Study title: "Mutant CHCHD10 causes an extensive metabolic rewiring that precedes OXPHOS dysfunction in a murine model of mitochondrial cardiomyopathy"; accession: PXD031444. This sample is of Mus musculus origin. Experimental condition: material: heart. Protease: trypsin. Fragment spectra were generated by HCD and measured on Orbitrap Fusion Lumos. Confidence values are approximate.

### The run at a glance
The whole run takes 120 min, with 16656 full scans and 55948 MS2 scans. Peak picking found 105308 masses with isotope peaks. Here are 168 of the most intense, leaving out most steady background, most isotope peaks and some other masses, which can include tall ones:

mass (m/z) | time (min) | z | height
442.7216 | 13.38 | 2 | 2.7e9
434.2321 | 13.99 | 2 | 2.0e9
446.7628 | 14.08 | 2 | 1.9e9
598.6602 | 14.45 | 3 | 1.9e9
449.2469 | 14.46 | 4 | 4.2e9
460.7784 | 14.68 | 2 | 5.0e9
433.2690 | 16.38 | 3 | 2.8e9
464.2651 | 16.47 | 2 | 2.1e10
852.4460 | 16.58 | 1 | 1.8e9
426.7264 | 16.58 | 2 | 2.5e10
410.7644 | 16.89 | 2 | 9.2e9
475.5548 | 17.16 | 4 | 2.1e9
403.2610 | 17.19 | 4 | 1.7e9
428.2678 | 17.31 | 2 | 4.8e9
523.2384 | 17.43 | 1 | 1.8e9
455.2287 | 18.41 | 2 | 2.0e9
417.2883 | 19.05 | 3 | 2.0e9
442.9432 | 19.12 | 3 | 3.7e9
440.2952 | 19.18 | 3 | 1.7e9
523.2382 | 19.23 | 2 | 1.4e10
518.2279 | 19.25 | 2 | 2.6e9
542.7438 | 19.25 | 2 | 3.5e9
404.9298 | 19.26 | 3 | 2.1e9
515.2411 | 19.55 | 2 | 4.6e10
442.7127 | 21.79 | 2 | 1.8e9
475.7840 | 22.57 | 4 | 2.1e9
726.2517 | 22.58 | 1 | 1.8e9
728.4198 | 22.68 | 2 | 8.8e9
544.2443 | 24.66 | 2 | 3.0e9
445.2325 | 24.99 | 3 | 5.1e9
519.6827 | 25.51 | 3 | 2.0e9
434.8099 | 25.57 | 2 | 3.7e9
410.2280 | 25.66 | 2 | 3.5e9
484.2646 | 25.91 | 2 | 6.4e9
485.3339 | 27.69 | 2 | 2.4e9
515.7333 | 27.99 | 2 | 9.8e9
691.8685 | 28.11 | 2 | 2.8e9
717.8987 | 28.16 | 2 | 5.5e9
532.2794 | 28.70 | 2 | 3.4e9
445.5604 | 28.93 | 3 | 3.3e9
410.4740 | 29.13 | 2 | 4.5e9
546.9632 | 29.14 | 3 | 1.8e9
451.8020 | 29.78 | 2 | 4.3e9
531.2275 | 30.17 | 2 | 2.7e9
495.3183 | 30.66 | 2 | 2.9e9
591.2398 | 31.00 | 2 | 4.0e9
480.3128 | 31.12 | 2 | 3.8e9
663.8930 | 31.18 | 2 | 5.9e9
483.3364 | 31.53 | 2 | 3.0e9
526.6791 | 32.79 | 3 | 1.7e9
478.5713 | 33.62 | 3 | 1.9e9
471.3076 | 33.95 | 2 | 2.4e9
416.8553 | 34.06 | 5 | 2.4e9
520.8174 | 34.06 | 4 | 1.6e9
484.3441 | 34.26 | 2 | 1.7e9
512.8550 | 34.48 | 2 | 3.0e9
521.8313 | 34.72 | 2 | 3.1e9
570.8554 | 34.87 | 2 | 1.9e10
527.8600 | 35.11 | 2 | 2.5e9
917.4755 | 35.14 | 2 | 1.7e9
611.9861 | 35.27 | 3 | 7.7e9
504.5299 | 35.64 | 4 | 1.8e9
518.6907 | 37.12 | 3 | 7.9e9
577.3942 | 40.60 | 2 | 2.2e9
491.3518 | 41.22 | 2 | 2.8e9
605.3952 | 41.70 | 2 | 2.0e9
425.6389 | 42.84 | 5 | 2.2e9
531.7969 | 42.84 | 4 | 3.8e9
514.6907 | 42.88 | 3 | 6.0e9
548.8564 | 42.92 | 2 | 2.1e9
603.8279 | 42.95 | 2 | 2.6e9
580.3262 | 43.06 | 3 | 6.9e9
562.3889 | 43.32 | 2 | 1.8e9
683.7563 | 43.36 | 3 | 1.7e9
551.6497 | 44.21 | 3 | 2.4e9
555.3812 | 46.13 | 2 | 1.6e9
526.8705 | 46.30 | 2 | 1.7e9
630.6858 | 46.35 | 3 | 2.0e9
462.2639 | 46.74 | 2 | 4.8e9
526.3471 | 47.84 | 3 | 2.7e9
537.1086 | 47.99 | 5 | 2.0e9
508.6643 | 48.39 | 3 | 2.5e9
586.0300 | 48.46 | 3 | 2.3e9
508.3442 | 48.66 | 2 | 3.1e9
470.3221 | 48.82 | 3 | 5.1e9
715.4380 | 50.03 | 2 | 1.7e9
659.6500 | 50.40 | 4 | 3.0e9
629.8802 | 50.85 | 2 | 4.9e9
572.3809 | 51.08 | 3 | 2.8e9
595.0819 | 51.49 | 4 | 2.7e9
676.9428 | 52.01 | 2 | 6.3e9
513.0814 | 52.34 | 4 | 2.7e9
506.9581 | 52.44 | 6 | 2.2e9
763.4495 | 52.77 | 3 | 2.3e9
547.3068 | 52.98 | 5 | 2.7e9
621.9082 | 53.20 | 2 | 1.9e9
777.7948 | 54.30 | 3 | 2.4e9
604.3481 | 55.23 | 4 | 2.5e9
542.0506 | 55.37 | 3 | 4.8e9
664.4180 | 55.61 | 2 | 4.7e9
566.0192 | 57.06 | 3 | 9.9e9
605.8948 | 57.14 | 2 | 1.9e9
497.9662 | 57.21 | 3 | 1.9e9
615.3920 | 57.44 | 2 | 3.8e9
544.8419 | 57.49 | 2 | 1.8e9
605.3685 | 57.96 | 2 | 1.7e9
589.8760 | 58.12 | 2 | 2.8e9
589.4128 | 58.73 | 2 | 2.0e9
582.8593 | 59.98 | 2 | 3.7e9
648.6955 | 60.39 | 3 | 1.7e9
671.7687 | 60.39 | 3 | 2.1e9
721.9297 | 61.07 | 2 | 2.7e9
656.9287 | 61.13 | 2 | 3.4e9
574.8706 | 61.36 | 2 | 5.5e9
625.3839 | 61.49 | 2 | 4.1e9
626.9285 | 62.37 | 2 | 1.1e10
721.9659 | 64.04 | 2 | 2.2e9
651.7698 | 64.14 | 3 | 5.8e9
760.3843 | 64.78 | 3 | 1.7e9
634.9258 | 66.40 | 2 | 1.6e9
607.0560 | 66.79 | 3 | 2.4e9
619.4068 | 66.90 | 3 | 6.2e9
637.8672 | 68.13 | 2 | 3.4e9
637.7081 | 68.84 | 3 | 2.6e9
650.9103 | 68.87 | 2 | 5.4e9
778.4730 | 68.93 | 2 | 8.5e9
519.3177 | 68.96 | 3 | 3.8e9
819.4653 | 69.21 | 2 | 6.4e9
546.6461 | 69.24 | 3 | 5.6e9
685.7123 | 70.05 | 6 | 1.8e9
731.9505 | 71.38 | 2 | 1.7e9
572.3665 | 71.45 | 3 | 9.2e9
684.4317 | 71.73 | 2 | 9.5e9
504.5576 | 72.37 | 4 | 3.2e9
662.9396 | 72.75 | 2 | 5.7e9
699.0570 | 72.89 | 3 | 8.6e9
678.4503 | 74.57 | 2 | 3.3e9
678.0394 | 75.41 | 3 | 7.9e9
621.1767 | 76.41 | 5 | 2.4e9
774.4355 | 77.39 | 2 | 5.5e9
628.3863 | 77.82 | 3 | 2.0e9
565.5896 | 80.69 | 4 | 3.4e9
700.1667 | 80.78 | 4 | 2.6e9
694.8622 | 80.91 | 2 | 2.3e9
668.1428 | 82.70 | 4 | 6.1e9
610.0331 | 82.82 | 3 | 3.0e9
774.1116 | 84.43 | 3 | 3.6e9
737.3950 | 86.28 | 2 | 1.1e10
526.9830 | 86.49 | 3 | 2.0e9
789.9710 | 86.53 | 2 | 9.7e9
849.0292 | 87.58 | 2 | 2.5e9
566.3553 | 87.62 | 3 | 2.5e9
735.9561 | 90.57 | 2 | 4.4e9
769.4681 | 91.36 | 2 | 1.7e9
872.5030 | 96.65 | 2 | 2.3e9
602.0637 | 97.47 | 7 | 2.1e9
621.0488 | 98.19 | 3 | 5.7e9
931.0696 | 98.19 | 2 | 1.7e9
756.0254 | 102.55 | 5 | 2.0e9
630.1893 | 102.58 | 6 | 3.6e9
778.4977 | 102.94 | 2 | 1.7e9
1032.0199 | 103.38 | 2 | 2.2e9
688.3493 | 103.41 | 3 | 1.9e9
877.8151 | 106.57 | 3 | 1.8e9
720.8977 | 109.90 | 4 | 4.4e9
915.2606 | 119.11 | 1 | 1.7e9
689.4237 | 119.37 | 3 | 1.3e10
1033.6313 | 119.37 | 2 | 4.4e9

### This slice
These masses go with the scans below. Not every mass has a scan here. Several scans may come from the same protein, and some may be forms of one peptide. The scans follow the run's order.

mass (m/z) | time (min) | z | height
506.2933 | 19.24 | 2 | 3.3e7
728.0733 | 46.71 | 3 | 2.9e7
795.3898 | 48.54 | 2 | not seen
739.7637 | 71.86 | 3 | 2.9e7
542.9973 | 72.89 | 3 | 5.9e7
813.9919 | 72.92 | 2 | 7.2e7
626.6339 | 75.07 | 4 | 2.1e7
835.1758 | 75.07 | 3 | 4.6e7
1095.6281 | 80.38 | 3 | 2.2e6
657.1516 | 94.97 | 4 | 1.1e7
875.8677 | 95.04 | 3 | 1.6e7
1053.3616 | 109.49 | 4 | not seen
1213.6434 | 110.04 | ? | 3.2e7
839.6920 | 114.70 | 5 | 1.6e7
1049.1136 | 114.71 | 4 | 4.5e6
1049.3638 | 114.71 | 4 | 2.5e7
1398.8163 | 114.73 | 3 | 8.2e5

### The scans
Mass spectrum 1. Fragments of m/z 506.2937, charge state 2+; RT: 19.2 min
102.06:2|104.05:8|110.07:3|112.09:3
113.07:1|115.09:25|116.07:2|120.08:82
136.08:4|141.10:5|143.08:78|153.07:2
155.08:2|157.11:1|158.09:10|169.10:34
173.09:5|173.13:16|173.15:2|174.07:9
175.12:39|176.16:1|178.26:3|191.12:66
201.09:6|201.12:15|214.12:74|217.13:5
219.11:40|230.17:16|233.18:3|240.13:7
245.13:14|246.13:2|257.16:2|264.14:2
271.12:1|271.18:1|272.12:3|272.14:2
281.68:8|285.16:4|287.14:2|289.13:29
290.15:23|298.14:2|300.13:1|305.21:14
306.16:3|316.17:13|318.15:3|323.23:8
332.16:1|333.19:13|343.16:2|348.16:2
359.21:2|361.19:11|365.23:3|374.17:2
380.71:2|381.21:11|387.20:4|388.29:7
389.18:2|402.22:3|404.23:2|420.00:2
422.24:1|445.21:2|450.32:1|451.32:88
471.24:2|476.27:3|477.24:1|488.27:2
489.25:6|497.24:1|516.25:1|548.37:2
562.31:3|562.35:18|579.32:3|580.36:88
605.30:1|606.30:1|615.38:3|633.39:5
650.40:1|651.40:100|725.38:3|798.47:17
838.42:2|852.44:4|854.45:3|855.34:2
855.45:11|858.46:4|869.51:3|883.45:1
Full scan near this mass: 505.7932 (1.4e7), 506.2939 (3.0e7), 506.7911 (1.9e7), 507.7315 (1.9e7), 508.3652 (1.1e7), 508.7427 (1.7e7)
Candidate sequences:
1. AAAFAEK[+304.2071] [fairly high]
Fragment matches: Imm-E (102.06), a2 (115.09), Imm-F (120.08), b2 (143.08), internal AE-CO (173.09), internal AF-CO (191.12), internal AE (201.09), b3 (214.12), internal AF (219.11), internal AAF (290.15), intact tag (305.21), a4 (333.19), internal FAE (348.16), b4 (361.19), y1 (451.32), y2-H2O (562.35), y2 (580.36), y3-H2O (633.39), y3 (651.40), y4 (798.47), y5 (869.51)

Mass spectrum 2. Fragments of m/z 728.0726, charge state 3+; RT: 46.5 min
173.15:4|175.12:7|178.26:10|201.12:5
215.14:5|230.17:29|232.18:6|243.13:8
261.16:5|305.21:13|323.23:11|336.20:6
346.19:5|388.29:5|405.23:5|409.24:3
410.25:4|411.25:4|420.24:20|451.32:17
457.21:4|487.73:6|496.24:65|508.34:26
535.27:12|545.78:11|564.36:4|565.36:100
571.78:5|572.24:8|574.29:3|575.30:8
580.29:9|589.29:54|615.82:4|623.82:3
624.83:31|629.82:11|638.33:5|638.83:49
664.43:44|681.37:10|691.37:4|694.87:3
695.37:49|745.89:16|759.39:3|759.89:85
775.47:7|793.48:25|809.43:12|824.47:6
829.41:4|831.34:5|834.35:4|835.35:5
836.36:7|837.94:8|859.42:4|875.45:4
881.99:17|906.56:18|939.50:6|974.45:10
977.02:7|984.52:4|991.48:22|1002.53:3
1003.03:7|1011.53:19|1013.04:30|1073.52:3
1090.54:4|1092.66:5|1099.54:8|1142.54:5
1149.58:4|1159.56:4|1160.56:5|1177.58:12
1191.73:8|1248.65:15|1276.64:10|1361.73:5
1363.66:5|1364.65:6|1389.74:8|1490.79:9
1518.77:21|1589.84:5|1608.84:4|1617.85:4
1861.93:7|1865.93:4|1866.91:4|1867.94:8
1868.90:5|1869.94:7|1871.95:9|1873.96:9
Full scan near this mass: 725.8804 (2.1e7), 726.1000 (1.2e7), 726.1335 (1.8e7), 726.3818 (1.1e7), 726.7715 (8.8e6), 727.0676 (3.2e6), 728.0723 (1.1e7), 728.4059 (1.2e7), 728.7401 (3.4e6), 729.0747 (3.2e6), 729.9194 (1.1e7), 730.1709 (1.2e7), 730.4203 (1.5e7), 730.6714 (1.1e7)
Candidate sequences:
1. [+304.2071]-DDRGQDVSVLEVGGK[+304.2071] [high]
Fragment matches: internal LE-CO (215.14), internal LE (243.13), intact tag (305.21), b3++ (346.19), b1 (420.24), y1 (451.32), internal DRGQ (457.21), b6-NH3++ (487.73), b6++ (496.24), y2 (508.34), b2 (535.27), b7++ (545.78), y3 (565.36), b8-H2O++ (580.29), b8++ (589.29), b9-H2O++ (629.82), b9++ (638.83), y4 (664.43), b3 (691.37), b10++ (695.37), b11++ (759.89), y5-H2O (775.47), y5 (793.48), b12++ (809.43), y13++ (824.47), b13++ (837.94), b5-NH3 (859.42), y14++ (881.99), y6 (906.56), b6-NH3 (974.45), b6 (991.48), b7-NH3 (1073.52), b7 (1090.54), y8 (1092.66), a8 (1149.58), b8-H2O (1159.56), b8-NH3 (1160.56), b8 (1177.58), y9 (1191.73), a9 (1248.65), b9 (1276.64), a10 (1361.73), b10 (1389.74), a11 (1490.79), b11 (1518.77), a12 (1589.84), b12 (1617.85)

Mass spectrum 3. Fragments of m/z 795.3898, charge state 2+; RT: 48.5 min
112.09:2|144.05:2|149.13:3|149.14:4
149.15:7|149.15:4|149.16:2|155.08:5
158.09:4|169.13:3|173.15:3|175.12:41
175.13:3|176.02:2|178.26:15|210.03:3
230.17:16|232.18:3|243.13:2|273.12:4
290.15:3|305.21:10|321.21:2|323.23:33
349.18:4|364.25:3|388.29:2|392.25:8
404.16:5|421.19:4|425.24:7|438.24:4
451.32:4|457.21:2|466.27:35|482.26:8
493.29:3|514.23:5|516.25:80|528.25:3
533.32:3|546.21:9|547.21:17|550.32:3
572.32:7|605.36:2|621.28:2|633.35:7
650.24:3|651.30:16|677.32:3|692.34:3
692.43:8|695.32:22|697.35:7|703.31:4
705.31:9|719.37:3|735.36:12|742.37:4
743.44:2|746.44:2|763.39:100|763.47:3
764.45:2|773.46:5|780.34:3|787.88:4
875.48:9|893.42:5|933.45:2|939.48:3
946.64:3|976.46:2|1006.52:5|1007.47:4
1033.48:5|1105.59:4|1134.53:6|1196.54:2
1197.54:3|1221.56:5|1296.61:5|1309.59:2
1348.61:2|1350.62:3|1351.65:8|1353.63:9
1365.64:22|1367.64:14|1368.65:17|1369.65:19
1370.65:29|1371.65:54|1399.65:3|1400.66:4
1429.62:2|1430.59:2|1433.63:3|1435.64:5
Candidate sequences:
1. [+304.2071]-STGM[+15.9949]IEMVMDR [fairly high]
Fragment matches: Imm-R-NH3 (112.09), y1-NH3 (158.09), y1 (175.12), y2-NH3 (273.12), y2 (290.15), intact tag (305.21), a1 (364.25), b1 (392.25), y3-NH3 (404.16), y3 (421.19), b2 (493.29), b3 (550.32), b4-CH4SO (633.35), y5 (651.30), b4 (697.35), b5-CH4SO (746.44), prec-CH4SO++ (763.39), y6 (780.34), b6-CH4SO (875.48), y7 (893.42), b6 (939.48), y8-CH4SO (976.46), b7-CH4SO (1006.52), y9-CH4SO (1033.48), b8-CH4SO (1105.59), y10-CH4SO (1134.53), b10-CH4SO (1351.65)

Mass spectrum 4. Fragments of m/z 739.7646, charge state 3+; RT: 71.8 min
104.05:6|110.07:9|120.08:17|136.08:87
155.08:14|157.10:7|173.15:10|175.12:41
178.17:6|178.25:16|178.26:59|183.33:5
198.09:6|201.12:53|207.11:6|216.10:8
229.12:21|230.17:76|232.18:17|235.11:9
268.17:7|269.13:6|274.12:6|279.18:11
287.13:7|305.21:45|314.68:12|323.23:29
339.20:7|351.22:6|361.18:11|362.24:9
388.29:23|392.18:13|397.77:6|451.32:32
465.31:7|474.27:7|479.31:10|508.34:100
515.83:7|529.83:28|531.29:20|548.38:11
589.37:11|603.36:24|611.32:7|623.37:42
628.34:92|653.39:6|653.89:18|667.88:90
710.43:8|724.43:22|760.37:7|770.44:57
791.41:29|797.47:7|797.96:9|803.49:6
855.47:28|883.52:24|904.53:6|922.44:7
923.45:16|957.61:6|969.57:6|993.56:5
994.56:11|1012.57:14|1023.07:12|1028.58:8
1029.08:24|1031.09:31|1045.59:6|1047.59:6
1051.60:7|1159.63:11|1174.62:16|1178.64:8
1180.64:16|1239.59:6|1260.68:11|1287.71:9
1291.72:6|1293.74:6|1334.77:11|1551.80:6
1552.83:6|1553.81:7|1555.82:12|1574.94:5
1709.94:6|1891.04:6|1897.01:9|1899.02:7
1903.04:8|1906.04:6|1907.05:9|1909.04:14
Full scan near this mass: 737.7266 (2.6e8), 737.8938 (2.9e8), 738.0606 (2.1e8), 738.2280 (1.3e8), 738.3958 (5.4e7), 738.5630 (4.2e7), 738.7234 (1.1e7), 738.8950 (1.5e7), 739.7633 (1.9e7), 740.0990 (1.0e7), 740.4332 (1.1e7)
Candidate sequences:
1. [+304.2071]-GK[+304.2071]YTFEIFDGK[+304.2071] [high]
Fragment matches: Imm-F (120.08), Imm-Y (136.08), intact tag (305.21), b1 (362.24), b2++ (397.77), y1 (451.32), b3++ (479.31), y2 (508.34), b4++ (529.83), b5++ (603.36), y3 (623.37), b6++ (667.88), b7++ (724.43), y4 (770.44), b8++ (797.96), b9++ (855.47), y5 (883.52), b3 (957.61), y6-H2O (994.56), y6 (1012.57), y7 (1159.63), y8 (1260.68), b6 (1334.77), b9 (1709.94)

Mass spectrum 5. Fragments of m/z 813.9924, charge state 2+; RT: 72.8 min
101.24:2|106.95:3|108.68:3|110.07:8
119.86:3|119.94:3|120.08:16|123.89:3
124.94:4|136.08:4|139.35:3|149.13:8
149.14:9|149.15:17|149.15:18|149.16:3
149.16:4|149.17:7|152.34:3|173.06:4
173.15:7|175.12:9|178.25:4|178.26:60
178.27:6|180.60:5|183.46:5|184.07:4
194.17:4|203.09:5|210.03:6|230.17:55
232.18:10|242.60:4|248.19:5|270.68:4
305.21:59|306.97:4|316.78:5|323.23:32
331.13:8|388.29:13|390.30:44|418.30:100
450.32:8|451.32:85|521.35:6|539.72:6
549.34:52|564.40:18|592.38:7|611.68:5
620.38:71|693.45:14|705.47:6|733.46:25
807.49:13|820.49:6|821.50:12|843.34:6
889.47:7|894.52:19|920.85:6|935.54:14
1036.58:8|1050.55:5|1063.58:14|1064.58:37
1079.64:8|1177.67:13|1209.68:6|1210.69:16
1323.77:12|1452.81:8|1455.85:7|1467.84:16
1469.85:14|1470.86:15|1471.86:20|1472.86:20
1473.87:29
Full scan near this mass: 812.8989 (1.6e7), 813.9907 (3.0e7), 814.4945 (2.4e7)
Candidate sequences:
1. [+304.2071]-LMALSNEIK[+304.2071] [high]
Fragment matches: intact tag (305.21), internal SNE (331.13), a1 (390.30), b1 (418.30), y1 (451.32), a2 (521.35), b2 (549.34), y2 (564.40), a3 (592.38), b3 (620.38), y3 (693.45), a4 (705.47), b4 (733.46), y4 (807.49), b5 (820.49), y5 (894.52), b7 (1063.58), y8 (1209.68)

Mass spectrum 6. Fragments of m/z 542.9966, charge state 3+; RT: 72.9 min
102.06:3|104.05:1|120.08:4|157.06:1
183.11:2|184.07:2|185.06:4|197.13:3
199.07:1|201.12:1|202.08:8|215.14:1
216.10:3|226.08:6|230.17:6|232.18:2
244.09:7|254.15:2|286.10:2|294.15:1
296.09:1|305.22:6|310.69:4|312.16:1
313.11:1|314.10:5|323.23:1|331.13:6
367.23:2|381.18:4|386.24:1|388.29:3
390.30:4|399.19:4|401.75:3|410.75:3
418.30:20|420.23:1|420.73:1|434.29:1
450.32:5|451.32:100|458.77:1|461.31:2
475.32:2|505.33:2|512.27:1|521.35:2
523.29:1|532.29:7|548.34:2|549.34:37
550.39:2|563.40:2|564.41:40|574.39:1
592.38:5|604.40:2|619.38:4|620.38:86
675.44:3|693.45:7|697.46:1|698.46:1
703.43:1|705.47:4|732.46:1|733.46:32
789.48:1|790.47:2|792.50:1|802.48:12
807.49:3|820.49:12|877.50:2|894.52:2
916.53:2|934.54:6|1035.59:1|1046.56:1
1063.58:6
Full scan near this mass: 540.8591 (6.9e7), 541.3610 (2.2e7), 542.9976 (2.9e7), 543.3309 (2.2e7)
Same neutral mass as scan 5, in a different charge state and at about the same time. Recurring here: scan 5's b4, b5, b7, y1, y2, y3, y4 and y5.
Candidate sequences:
1. [+304.2071]-LMALSNEIK[+304.2071] [high]
Fragment matches: Imm-E (102.06), Imm-M (104.05), internal LS-H2O (183.11), internal SN-H2O (184.07), internal LS (201.12), internal SN (202.08), internal NE-CO (216.10), internal NE-H2O (226.08), internal NE (244.09), intact tag (305.22), internal SNE-H2O (313.11), internal SNE (331.13), a1 (390.30), b1 (418.30), y1-NH3 (434.29), y1 (451.32), a2 (521.35), b2 (549.34), y2 (564.41), a3 (592.38), b3 (620.38), y3-H2O (675.44), y3 (693.45), a4 (705.47), b4 (733.46), y4-H2O (789.48), y4-NH3 (790.47), a5 (792.50), b5-H2O (802.48), y4 (807.49), b5 (820.49), y5-NH3 (877.50), y5 (894.52), b6-H2O (916.53), b6 (934.54), a7 (1035.59), b7-NH3 (1046.56), b7 (1063.58)

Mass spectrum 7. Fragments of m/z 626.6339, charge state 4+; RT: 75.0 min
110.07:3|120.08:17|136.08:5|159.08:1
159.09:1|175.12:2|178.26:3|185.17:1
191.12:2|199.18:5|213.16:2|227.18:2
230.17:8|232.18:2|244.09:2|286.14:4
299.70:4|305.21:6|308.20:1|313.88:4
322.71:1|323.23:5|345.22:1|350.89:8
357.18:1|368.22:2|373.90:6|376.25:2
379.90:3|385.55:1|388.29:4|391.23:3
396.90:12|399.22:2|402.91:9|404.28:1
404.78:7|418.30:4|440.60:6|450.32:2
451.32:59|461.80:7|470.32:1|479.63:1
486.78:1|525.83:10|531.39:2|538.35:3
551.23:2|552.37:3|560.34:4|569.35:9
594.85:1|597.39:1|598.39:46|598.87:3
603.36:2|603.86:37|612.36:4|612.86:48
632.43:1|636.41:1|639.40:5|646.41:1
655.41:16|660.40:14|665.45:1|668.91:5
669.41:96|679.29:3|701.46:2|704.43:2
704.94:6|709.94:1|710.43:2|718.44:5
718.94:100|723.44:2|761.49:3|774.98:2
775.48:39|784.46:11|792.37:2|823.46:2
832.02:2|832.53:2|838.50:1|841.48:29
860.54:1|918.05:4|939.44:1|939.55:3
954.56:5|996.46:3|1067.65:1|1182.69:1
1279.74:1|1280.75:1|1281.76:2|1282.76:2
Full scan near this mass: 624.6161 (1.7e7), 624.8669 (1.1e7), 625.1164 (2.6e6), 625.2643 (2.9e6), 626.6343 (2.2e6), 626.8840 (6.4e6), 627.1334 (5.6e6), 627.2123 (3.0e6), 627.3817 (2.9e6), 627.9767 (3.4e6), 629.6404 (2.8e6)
Candidate sequences:
1. [+304.2071]-AK[+304.2071]NQSSLVLIGDAFK[+304.2071] [high]
Fragment matches: Imm-F (120.08), internal LV-CO (185.17), internal LI-CO (199.18), internal LV (213.16), internal LI (227.18), internal GDA (244.09), internal IGD (286.14), y2++ (299.70), intact tag (305.21), internal IGDA (357.18), b1 (376.25), internal LIGD (399.22), b2++ (404.78), y1 (451.32), b3++ (461.80), b4++ (525.83), b5-H2O++ (560.34), b5++ (569.35), y2 (598.39), b6-H2O++ (603.86), b6++ (612.86), b7-H2O++ (660.40), b7++ (669.41), b8-H2O++ (709.94), b8-NH3++ (710.43), b8++ (718.94), b9++ (775.48), y4 (784.46), y5-H2O (823.46), b10++ (832.02), b10++ 13C (832.53), y5 (841.48), b11++ (860.54), b12++ (918.05), y6 (954.56), y7 (1067.65)

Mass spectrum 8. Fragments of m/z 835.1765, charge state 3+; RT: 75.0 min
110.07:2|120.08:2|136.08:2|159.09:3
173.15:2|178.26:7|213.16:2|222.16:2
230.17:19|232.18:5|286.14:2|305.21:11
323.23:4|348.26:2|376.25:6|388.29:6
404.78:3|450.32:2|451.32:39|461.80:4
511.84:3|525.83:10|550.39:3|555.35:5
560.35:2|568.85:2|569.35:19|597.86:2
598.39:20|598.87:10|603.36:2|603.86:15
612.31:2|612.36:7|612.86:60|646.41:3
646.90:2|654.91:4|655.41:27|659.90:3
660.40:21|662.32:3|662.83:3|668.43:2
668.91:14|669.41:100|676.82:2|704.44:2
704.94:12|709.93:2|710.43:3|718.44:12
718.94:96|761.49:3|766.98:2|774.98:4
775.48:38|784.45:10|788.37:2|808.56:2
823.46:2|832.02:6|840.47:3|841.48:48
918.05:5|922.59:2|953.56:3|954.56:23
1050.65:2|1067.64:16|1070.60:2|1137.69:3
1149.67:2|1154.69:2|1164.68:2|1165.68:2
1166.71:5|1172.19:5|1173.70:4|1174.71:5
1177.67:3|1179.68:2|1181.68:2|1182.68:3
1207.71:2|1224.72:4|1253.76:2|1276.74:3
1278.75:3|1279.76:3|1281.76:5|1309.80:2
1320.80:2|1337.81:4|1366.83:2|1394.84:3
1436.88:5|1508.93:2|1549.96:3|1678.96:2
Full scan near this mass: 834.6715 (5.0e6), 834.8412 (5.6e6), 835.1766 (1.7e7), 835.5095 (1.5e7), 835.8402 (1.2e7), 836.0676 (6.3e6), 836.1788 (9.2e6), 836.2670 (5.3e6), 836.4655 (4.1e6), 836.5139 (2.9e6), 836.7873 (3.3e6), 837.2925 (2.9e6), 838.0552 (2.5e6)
Same neutral mass as scan 7, in a different charge state and at about the same time. Recurring here: scan 7's b10++, b12++, y1, y2, y4, y5, y6 and y7.
Candidate sequences:
1. [+304.2071]-AK[+304.2071]NQSSLVLIGDAFK[+304.2071] [high]
Fragment matches: Imm-F (120.08), internal LV (213.16), internal IGD (286.14), intact tag (305.21), a1 (348.26), b1 (376.25), b2++ (404.78), y1 (451.32), b3++ (461.80), b4++ (525.83), b5-H2O++ (560.35), b5++ (569.35), y2 (598.39), b6-H2O++ (603.86), b6++ (612.86), b7-H2O++ (660.40), b7++ (669.41), b8-H2O++ (709.93), b8-NH3++ (710.43), b8++ (718.94), b9-NH3++ (766.98), b9++ (775.48), y4 (784.45), b2 (808.56), y5-H2O (823.46), b10++ (832.02), y5 (841.48), b12++ (918.05), b3 (922.59), b13++ (953.56), y6 (954.56), y7 (1067.64), b5 (1137.69), y8 (1166.71), b6 (1224.72), b7 (1337.81), y10 (1366.83), b8 (1436.88), b9 (1549.96)

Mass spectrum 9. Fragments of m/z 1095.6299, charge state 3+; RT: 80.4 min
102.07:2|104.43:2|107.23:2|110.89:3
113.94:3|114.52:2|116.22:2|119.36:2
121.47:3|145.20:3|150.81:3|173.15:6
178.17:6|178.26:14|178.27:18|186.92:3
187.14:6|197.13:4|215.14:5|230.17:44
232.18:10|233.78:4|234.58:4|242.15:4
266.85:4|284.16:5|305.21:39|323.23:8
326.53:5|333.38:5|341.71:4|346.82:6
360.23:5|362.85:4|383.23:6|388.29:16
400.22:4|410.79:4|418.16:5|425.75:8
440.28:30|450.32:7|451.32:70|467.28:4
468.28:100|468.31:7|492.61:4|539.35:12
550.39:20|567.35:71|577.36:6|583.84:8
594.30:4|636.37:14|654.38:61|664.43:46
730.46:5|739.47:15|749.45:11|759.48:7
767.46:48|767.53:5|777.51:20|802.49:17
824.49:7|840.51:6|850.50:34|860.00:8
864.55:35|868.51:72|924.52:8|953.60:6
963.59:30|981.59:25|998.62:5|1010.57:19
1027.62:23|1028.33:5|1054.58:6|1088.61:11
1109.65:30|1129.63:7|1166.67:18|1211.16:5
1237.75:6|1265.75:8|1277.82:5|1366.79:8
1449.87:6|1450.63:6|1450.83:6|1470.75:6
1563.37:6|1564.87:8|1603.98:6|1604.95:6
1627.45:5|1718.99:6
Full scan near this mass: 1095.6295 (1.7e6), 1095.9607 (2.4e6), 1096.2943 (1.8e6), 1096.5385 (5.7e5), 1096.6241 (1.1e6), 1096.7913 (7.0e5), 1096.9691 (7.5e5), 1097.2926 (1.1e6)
Candidate sequences:
1. [+304.2071]-YVSLTIQGVTAEDSGK[+304.2071]YSINVK[+304.2071] [high]
Fragment matches: internal LT-CO (187.14), internal LT-H2O (197.13), internal LT (215.14), internal IQ (242.15), intact tag (305.21), internal TIQG (400.22), a1 (440.28), y1 (451.32), b1 (468.28), a2 (539.35), y2 (550.39), b2 (567.35), internal SGK[+304.2071] (577.36), b3-H2O (636.37), b3 (654.38), y3 (664.43), y7++ (730.46), a4 (739.47), b4-H2O (749.45), b4 (767.46), y4 (777.51), y9++ (802.49), a5 (840.51), b5-H2O (850.50), y10++ (860.00), y5 (864.55), b5 (868.51), y11++ (924.52), a6 (953.60), b6-H2O (963.59), b6 (981.59), y13++ (1010.57), y6 (1027.62), y15++ (1088.61), b7 (1109.65), b16++ (1129.63), b8 (1166.67), b17++ (1211.16), a9 (1237.75), b9 (1265.75), b10 (1366.79), y9 (1603.98), y10 (1718.99)

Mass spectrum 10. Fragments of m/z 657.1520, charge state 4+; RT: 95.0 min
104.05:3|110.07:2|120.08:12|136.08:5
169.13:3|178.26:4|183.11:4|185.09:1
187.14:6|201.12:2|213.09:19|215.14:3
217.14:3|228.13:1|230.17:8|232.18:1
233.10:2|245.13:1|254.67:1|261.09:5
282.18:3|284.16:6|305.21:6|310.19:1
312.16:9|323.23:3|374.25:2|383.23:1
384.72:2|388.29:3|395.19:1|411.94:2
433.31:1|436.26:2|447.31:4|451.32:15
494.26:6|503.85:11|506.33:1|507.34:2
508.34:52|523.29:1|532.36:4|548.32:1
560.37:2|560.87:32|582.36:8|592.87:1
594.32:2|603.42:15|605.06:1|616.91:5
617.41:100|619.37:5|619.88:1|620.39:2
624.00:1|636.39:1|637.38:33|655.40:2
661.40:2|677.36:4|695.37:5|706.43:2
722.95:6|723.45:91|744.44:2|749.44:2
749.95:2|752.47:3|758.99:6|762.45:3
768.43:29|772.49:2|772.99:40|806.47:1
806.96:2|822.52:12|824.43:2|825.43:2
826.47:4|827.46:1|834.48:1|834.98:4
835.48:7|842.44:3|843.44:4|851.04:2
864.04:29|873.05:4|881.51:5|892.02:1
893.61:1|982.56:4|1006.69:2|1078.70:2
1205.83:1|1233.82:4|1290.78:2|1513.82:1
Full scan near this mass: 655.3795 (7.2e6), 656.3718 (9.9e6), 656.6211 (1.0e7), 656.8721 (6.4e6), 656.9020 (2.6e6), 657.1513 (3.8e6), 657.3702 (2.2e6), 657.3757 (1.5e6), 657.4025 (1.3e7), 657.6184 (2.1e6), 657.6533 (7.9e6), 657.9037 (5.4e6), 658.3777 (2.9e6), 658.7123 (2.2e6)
Candidate sequences:
1. [+304.2071]-GK[+304.2071]VIGGLPDVVTIMEGK[+304.2071] [high]
Fragment matches: Imm-M (104.05), internal VT-H2O (183.11), internal PD-CO (185.09), internal TI-CO (187.14), internal VT (201.12), internal PD (213.09), internal TI (215.14), internal IM-CO (217.14), internal IGG (228.13), internal ME-CO (233.10), internal IM (245.13), y2++ (254.67), internal ME (261.09), intact tag (305.21), y3-H2O++ (310.19), internal PDV (312.16), y4++ (384.72), y1-H2O (433.31), b3++ (447.31), y1 (451.32), b4++ (503.85), y2 (508.34), b5++ (532.36), b6++ (560.87), b7++ (617.41), y3-H2O (619.37), y3 (637.38), b9++ (723.45), y4 (768.43), b10++ (772.99), b11++ (822.52), b12-H2O++ (864.04), b12++ (873.05), y5 (881.51), b3 (893.61), y6 (982.56), b4 (1006.69), a7 (1205.83), b7 (1233.82)

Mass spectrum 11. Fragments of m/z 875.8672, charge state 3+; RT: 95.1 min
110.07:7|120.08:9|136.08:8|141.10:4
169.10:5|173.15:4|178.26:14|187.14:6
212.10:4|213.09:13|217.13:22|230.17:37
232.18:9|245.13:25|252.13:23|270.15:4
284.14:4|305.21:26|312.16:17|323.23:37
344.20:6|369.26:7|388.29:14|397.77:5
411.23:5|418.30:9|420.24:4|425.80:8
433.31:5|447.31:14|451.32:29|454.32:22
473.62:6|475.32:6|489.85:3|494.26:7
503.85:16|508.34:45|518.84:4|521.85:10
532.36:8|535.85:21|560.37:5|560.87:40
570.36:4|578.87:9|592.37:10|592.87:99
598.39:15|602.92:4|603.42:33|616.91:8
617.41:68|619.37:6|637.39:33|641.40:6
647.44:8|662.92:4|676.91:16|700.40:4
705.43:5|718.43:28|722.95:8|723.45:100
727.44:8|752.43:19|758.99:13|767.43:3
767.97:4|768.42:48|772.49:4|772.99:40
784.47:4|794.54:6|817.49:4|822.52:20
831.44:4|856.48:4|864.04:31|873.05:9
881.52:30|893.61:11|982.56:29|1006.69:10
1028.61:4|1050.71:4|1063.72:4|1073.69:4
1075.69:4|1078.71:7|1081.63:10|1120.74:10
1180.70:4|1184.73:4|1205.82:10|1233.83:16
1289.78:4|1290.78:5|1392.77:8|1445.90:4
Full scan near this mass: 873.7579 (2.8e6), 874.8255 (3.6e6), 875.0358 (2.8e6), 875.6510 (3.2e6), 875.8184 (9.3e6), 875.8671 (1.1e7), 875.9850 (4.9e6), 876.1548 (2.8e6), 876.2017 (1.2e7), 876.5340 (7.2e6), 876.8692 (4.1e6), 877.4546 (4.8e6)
The same neutral mass as scan 10, in a different charge state and at about the same time. Shared peaks include that scan's b11++, b12++, y1, y2, y3, y4, y5 and y6.
Candidate sequences:
1. [+304.2071]-GK[+304.2071]VIGGLPDVVTIMEGK[+304.2071] [high]
Fragment matches: internal PD (213.09), intact tag (305.21), internal PDV (312.16), b2++ (397.77), internal PDVV (411.23), y1-H2O (433.31), b3++ (447.31), y1 (451.32), b4++ (503.85), y2 (508.34), b5++ (532.36), b6++ (560.87), b7++ (617.41), y3-H2O (619.37), y3 (637.39), b9++ (723.45), y4 (768.42), b10++ (772.99), b2 (794.54), b11++ (822.52), b12-H2O++ (864.04), b12++ (873.05), y5 (881.52), b3 (893.61), y6 (982.56), b4 (1006.69), b5 (1063.72), y7 (1081.63), b6 (1120.74), y8 (1180.70), a7 (1205.82), b7 (1233.83), y10 (1392.77), b9 (1445.90)

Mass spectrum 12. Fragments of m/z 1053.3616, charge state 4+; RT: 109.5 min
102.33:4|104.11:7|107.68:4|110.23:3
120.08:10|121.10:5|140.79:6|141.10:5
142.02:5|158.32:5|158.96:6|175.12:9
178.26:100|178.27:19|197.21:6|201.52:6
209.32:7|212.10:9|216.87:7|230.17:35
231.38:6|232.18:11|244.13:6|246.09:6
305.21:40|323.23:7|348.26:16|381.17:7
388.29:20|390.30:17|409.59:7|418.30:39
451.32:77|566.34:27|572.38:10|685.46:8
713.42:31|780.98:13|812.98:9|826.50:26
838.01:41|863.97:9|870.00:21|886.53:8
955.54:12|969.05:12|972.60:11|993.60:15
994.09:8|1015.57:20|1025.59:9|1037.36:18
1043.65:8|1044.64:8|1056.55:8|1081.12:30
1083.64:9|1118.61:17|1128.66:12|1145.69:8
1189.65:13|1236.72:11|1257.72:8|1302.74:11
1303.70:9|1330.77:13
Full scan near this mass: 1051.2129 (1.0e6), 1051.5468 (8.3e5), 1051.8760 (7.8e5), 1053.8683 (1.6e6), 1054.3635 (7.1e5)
Candidate sequences:
1. [+304.2071]-LM[+15.9949]ALSNEIK[+304.2071]NPTIPLK[+304.2071]SELAYEIFDK[+304.2071] [high]
Fragment matches: Imm-F (120.08), intact tag (305.21), a1 (390.30), b1 (418.30), y1 (451.32), y2 (566.34), b3-CH4SO (572.38), b4-CH4SO (685.46), y3 (713.42), b9++ (812.98), y4 (826.50), b10++ (870.00), b6-CH4SO (886.53), y5 (955.54), b12++ (969.05), internal PLK[+304.2071]SEL (972.60), b7-CH4SO (1015.57), b13++ (1025.59), prec-CH4SO++++ (1037.36), y19+++ (1044.64), y13++ (1081.12), y6 (1118.61), y14-H2O++ (1128.66), y7 (1189.65), y16++ (1236.72), y8 (1302.74)

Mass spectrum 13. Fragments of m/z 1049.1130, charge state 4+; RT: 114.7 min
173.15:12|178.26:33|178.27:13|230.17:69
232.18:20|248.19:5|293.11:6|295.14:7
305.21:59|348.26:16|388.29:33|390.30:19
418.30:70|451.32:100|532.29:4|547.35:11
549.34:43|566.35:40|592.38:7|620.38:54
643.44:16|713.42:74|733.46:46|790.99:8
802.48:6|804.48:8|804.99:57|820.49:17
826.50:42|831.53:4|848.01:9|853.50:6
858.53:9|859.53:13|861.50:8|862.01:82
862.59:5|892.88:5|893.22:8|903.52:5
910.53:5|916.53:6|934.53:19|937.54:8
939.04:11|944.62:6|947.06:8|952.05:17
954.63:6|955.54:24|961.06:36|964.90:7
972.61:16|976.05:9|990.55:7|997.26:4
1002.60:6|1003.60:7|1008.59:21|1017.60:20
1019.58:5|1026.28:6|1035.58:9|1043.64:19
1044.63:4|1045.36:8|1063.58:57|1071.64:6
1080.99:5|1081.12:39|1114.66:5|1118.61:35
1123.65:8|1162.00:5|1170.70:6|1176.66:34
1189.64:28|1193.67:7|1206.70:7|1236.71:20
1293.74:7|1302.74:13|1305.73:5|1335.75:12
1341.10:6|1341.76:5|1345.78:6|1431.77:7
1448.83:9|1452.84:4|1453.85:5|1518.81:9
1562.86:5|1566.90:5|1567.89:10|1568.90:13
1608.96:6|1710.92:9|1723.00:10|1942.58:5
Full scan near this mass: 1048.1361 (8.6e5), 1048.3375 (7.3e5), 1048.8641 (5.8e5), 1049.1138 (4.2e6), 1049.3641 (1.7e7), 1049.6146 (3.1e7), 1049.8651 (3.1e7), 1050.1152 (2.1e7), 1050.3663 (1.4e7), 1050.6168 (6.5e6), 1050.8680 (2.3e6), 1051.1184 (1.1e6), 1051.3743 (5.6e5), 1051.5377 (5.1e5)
Candidate sequences:
1. [+304.2071]-LMALSN[-17.0265]EIK[+304.2071]NP[+15.9949]TIPLK[+304.2071]SELAYEIFDK[+304.2071] [low]
Fragment matches: intact tag (305.21), a1 (390.30), b1 (418.30), y1 (451.32), b2 (549.34), y2 (566.35), a3 (592.38), b3 (620.38), internal PLK[+304.2071] (643.44), y3 (713.42), b4 (733.46), b5-H2O (802.48), b5 (820.49), y4 (826.50), b10++ (853.50), internal PLK[+304.2071]SE (859.53), y5-H2O (937.54), y5 (955.54), internal PLK[+304.2071]SEL (972.61), y11++ (976.05), y13++ (1081.12), y6 (1118.61), y7 (1189.64), y8 (1302.74), y9 (1431.77), y10 (1518.81)

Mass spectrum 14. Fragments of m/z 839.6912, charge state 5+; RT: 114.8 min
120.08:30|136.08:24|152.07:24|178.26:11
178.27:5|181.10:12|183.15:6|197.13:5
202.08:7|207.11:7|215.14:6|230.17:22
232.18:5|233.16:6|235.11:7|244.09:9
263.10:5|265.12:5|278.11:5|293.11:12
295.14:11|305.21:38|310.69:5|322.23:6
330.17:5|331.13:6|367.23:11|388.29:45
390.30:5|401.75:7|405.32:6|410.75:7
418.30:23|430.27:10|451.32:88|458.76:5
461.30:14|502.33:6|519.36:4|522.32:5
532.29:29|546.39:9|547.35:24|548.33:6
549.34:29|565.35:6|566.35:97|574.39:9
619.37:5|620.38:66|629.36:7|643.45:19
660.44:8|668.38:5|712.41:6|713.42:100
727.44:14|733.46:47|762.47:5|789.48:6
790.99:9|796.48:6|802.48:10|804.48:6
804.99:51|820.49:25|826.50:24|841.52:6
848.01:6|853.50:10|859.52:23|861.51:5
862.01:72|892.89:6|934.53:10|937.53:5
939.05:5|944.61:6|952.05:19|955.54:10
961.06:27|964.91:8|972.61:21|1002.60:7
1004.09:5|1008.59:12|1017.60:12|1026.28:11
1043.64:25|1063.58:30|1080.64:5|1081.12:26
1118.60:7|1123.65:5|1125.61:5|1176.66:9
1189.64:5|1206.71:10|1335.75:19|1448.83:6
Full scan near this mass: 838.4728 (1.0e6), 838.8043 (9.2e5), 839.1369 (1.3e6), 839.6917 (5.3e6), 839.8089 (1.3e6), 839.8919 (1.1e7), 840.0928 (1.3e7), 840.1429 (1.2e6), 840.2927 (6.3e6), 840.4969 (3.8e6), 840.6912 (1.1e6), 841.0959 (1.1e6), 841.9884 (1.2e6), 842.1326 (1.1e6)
Compared with scan 12, the neutral mass is about 16.00 Da lighter. The peaks in common include scan 12's y1, y2, y3, y4, y5, y6, y7 and y13++. Moved by the same mass, divided by the ion's charge: scan 12's b9++ to 804.99, b10++ to 862.01, b12++ to 961.06, b13++ to 1017.60.
Candidate sequences:
1. [+304.2071]-LMALSNEIK[+304.2071]NPTIPLK[+304.2071]SELAYEIFDK[+304.2071] [high]
Fragment matches: Imm-F (120.08), Imm-Y (136.08), internal TI-H2O (197.13), internal SN (202.08), internal AY-CO (207.11), internal TI (215.14), internal AY (235.11), internal NE (244.09), internal FD (263.10), internal YE-CO (265.12), internal YE (293.11), intact tag (305.21), internal SEL (330.17), internal SNE (331.13), a1 (390.30), b1 (418.30), y1 (451.32), internal K[+304.2071]N-CO (519.36), internal IK[+304.2071] (546.39), internal K[+304.2071]N (547.35), y2-H2O (548.33), b2 (549.34), y2 (566.35), b3 (620.38), internal PLK[+304.2071] (643.45), internal IK[+304.2071]N (660.44), y3 (713.42), b4 (733.46), internal LK[+304.2071]SE (762.47), internal NEIK[+304.2071] (789.48), b9-NH3++ (796.48), b5-H2O (802.48), b9++ (804.99), b5 (820.49), y4 (826.50), b10-NH3++ (853.50), internal PLK[+304.2071]SE (859.52), b10++ (862.01), b16+++ (892.89), b6 (934.53), y5-H2O (937.53), b12-H2O++ (952.05), y5 (955.54), b12++ (961.06), b18+++ (964.91), internal PLK[+304.2071]SEL (972.61), b19+++ (1002.60), b13-H2O++ (1008.59), b13++ (1017.60), b20+++ (1026.28), b7 (1063.58), b21+++ (1080.64), y13++ (1081.12), y6 (1118.60), b22+++ (1123.65), b8 (1176.66), y7 (1189.64)

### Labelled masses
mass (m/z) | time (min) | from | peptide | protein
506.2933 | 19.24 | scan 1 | AAAFAEK[+304.2071] | Myom2
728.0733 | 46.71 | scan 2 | [+304.2071]-DDRGQDVSVLEVGGK[+304.2071] | Myom2
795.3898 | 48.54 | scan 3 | [+304.2071]-STGM[+15.9949]IEMVMDR | Myom2
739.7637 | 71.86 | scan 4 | [+304.2071]-GK[+304.2071]YTFEIFDGK[+304.2071] | Myom2
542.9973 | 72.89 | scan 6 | [+304.2071]-LMALSNEIK[+304.2071] | Myom2
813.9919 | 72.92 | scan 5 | [+304.2071]-LMALSNEIK[+304.2071] | Myom2
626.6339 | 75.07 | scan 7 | [+304.2071]-AK[+304.2071]NQSSLVLIGDAFK[+304.2071] | Myom2
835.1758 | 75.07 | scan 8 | [+304.2071]-AK[+304.2071]NQSSLVLIGDAFK[+304.2071] | Myom2
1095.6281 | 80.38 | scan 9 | [+304.2071]-YVSLTIQGVTAEDSGK[+304.2071]YSINVK[+304.2071] | Myom2
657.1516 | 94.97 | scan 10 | [+304.2071]-GK[+304.2071]VIGGLPDVVTIMEGK[+304.2071] | Myom2
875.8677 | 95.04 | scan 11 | [+304.2071]-GK[+304.2071]VIGGLPDVVTIMEGK[+304.2071] | Myom2
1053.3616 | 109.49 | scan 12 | [+304.2071]-LM[+15.9949]ALSNEIK[+304.2071]NPTIPLK[+304.2071]SELAYEIFDK[+304.2071] | Myom2
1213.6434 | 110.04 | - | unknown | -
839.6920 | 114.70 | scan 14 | [+304.2071]-LMALSNEIK[+304.2071]NPTIPLK[+304.2071]SELAYEIFDK[+304.2071] | Myom2
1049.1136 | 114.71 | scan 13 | [+304.2071]-LMALSN[-17.0265]EIK[+304.2071]NP[+15.9949]TIPLK[+304.2071]SELAYEIFDK[+304.2071] (only a guess) | Myom2, if the peptide is right
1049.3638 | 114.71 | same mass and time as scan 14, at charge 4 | [+304.2071]-LMALSNEIK[+304.2071]NPTIPLK[+304.2071]SELAYEIFDK[+304.2071] | Myom2
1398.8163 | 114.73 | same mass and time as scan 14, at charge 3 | [+304.2071]-LMALSNEIK[+304.2071]NPTIPLK[+304.2071]SELAYEIFDK[+304.2071] | Myom2

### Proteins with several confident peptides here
- Scans 1, 2, 3, 4, 5, 6, 7, 8, 9, 10, 11, 12 and 14: 9 peptides of Myomesin 2 (Myom2, Q14BI5). These scans cover residues 1004-1029, 1069-1079, 1097-1111, 1204-1218, 1299-1309, 1335-1341, 1344-1360 and 1400-1421 of its 1463 residues. Scan 13 may belong here too.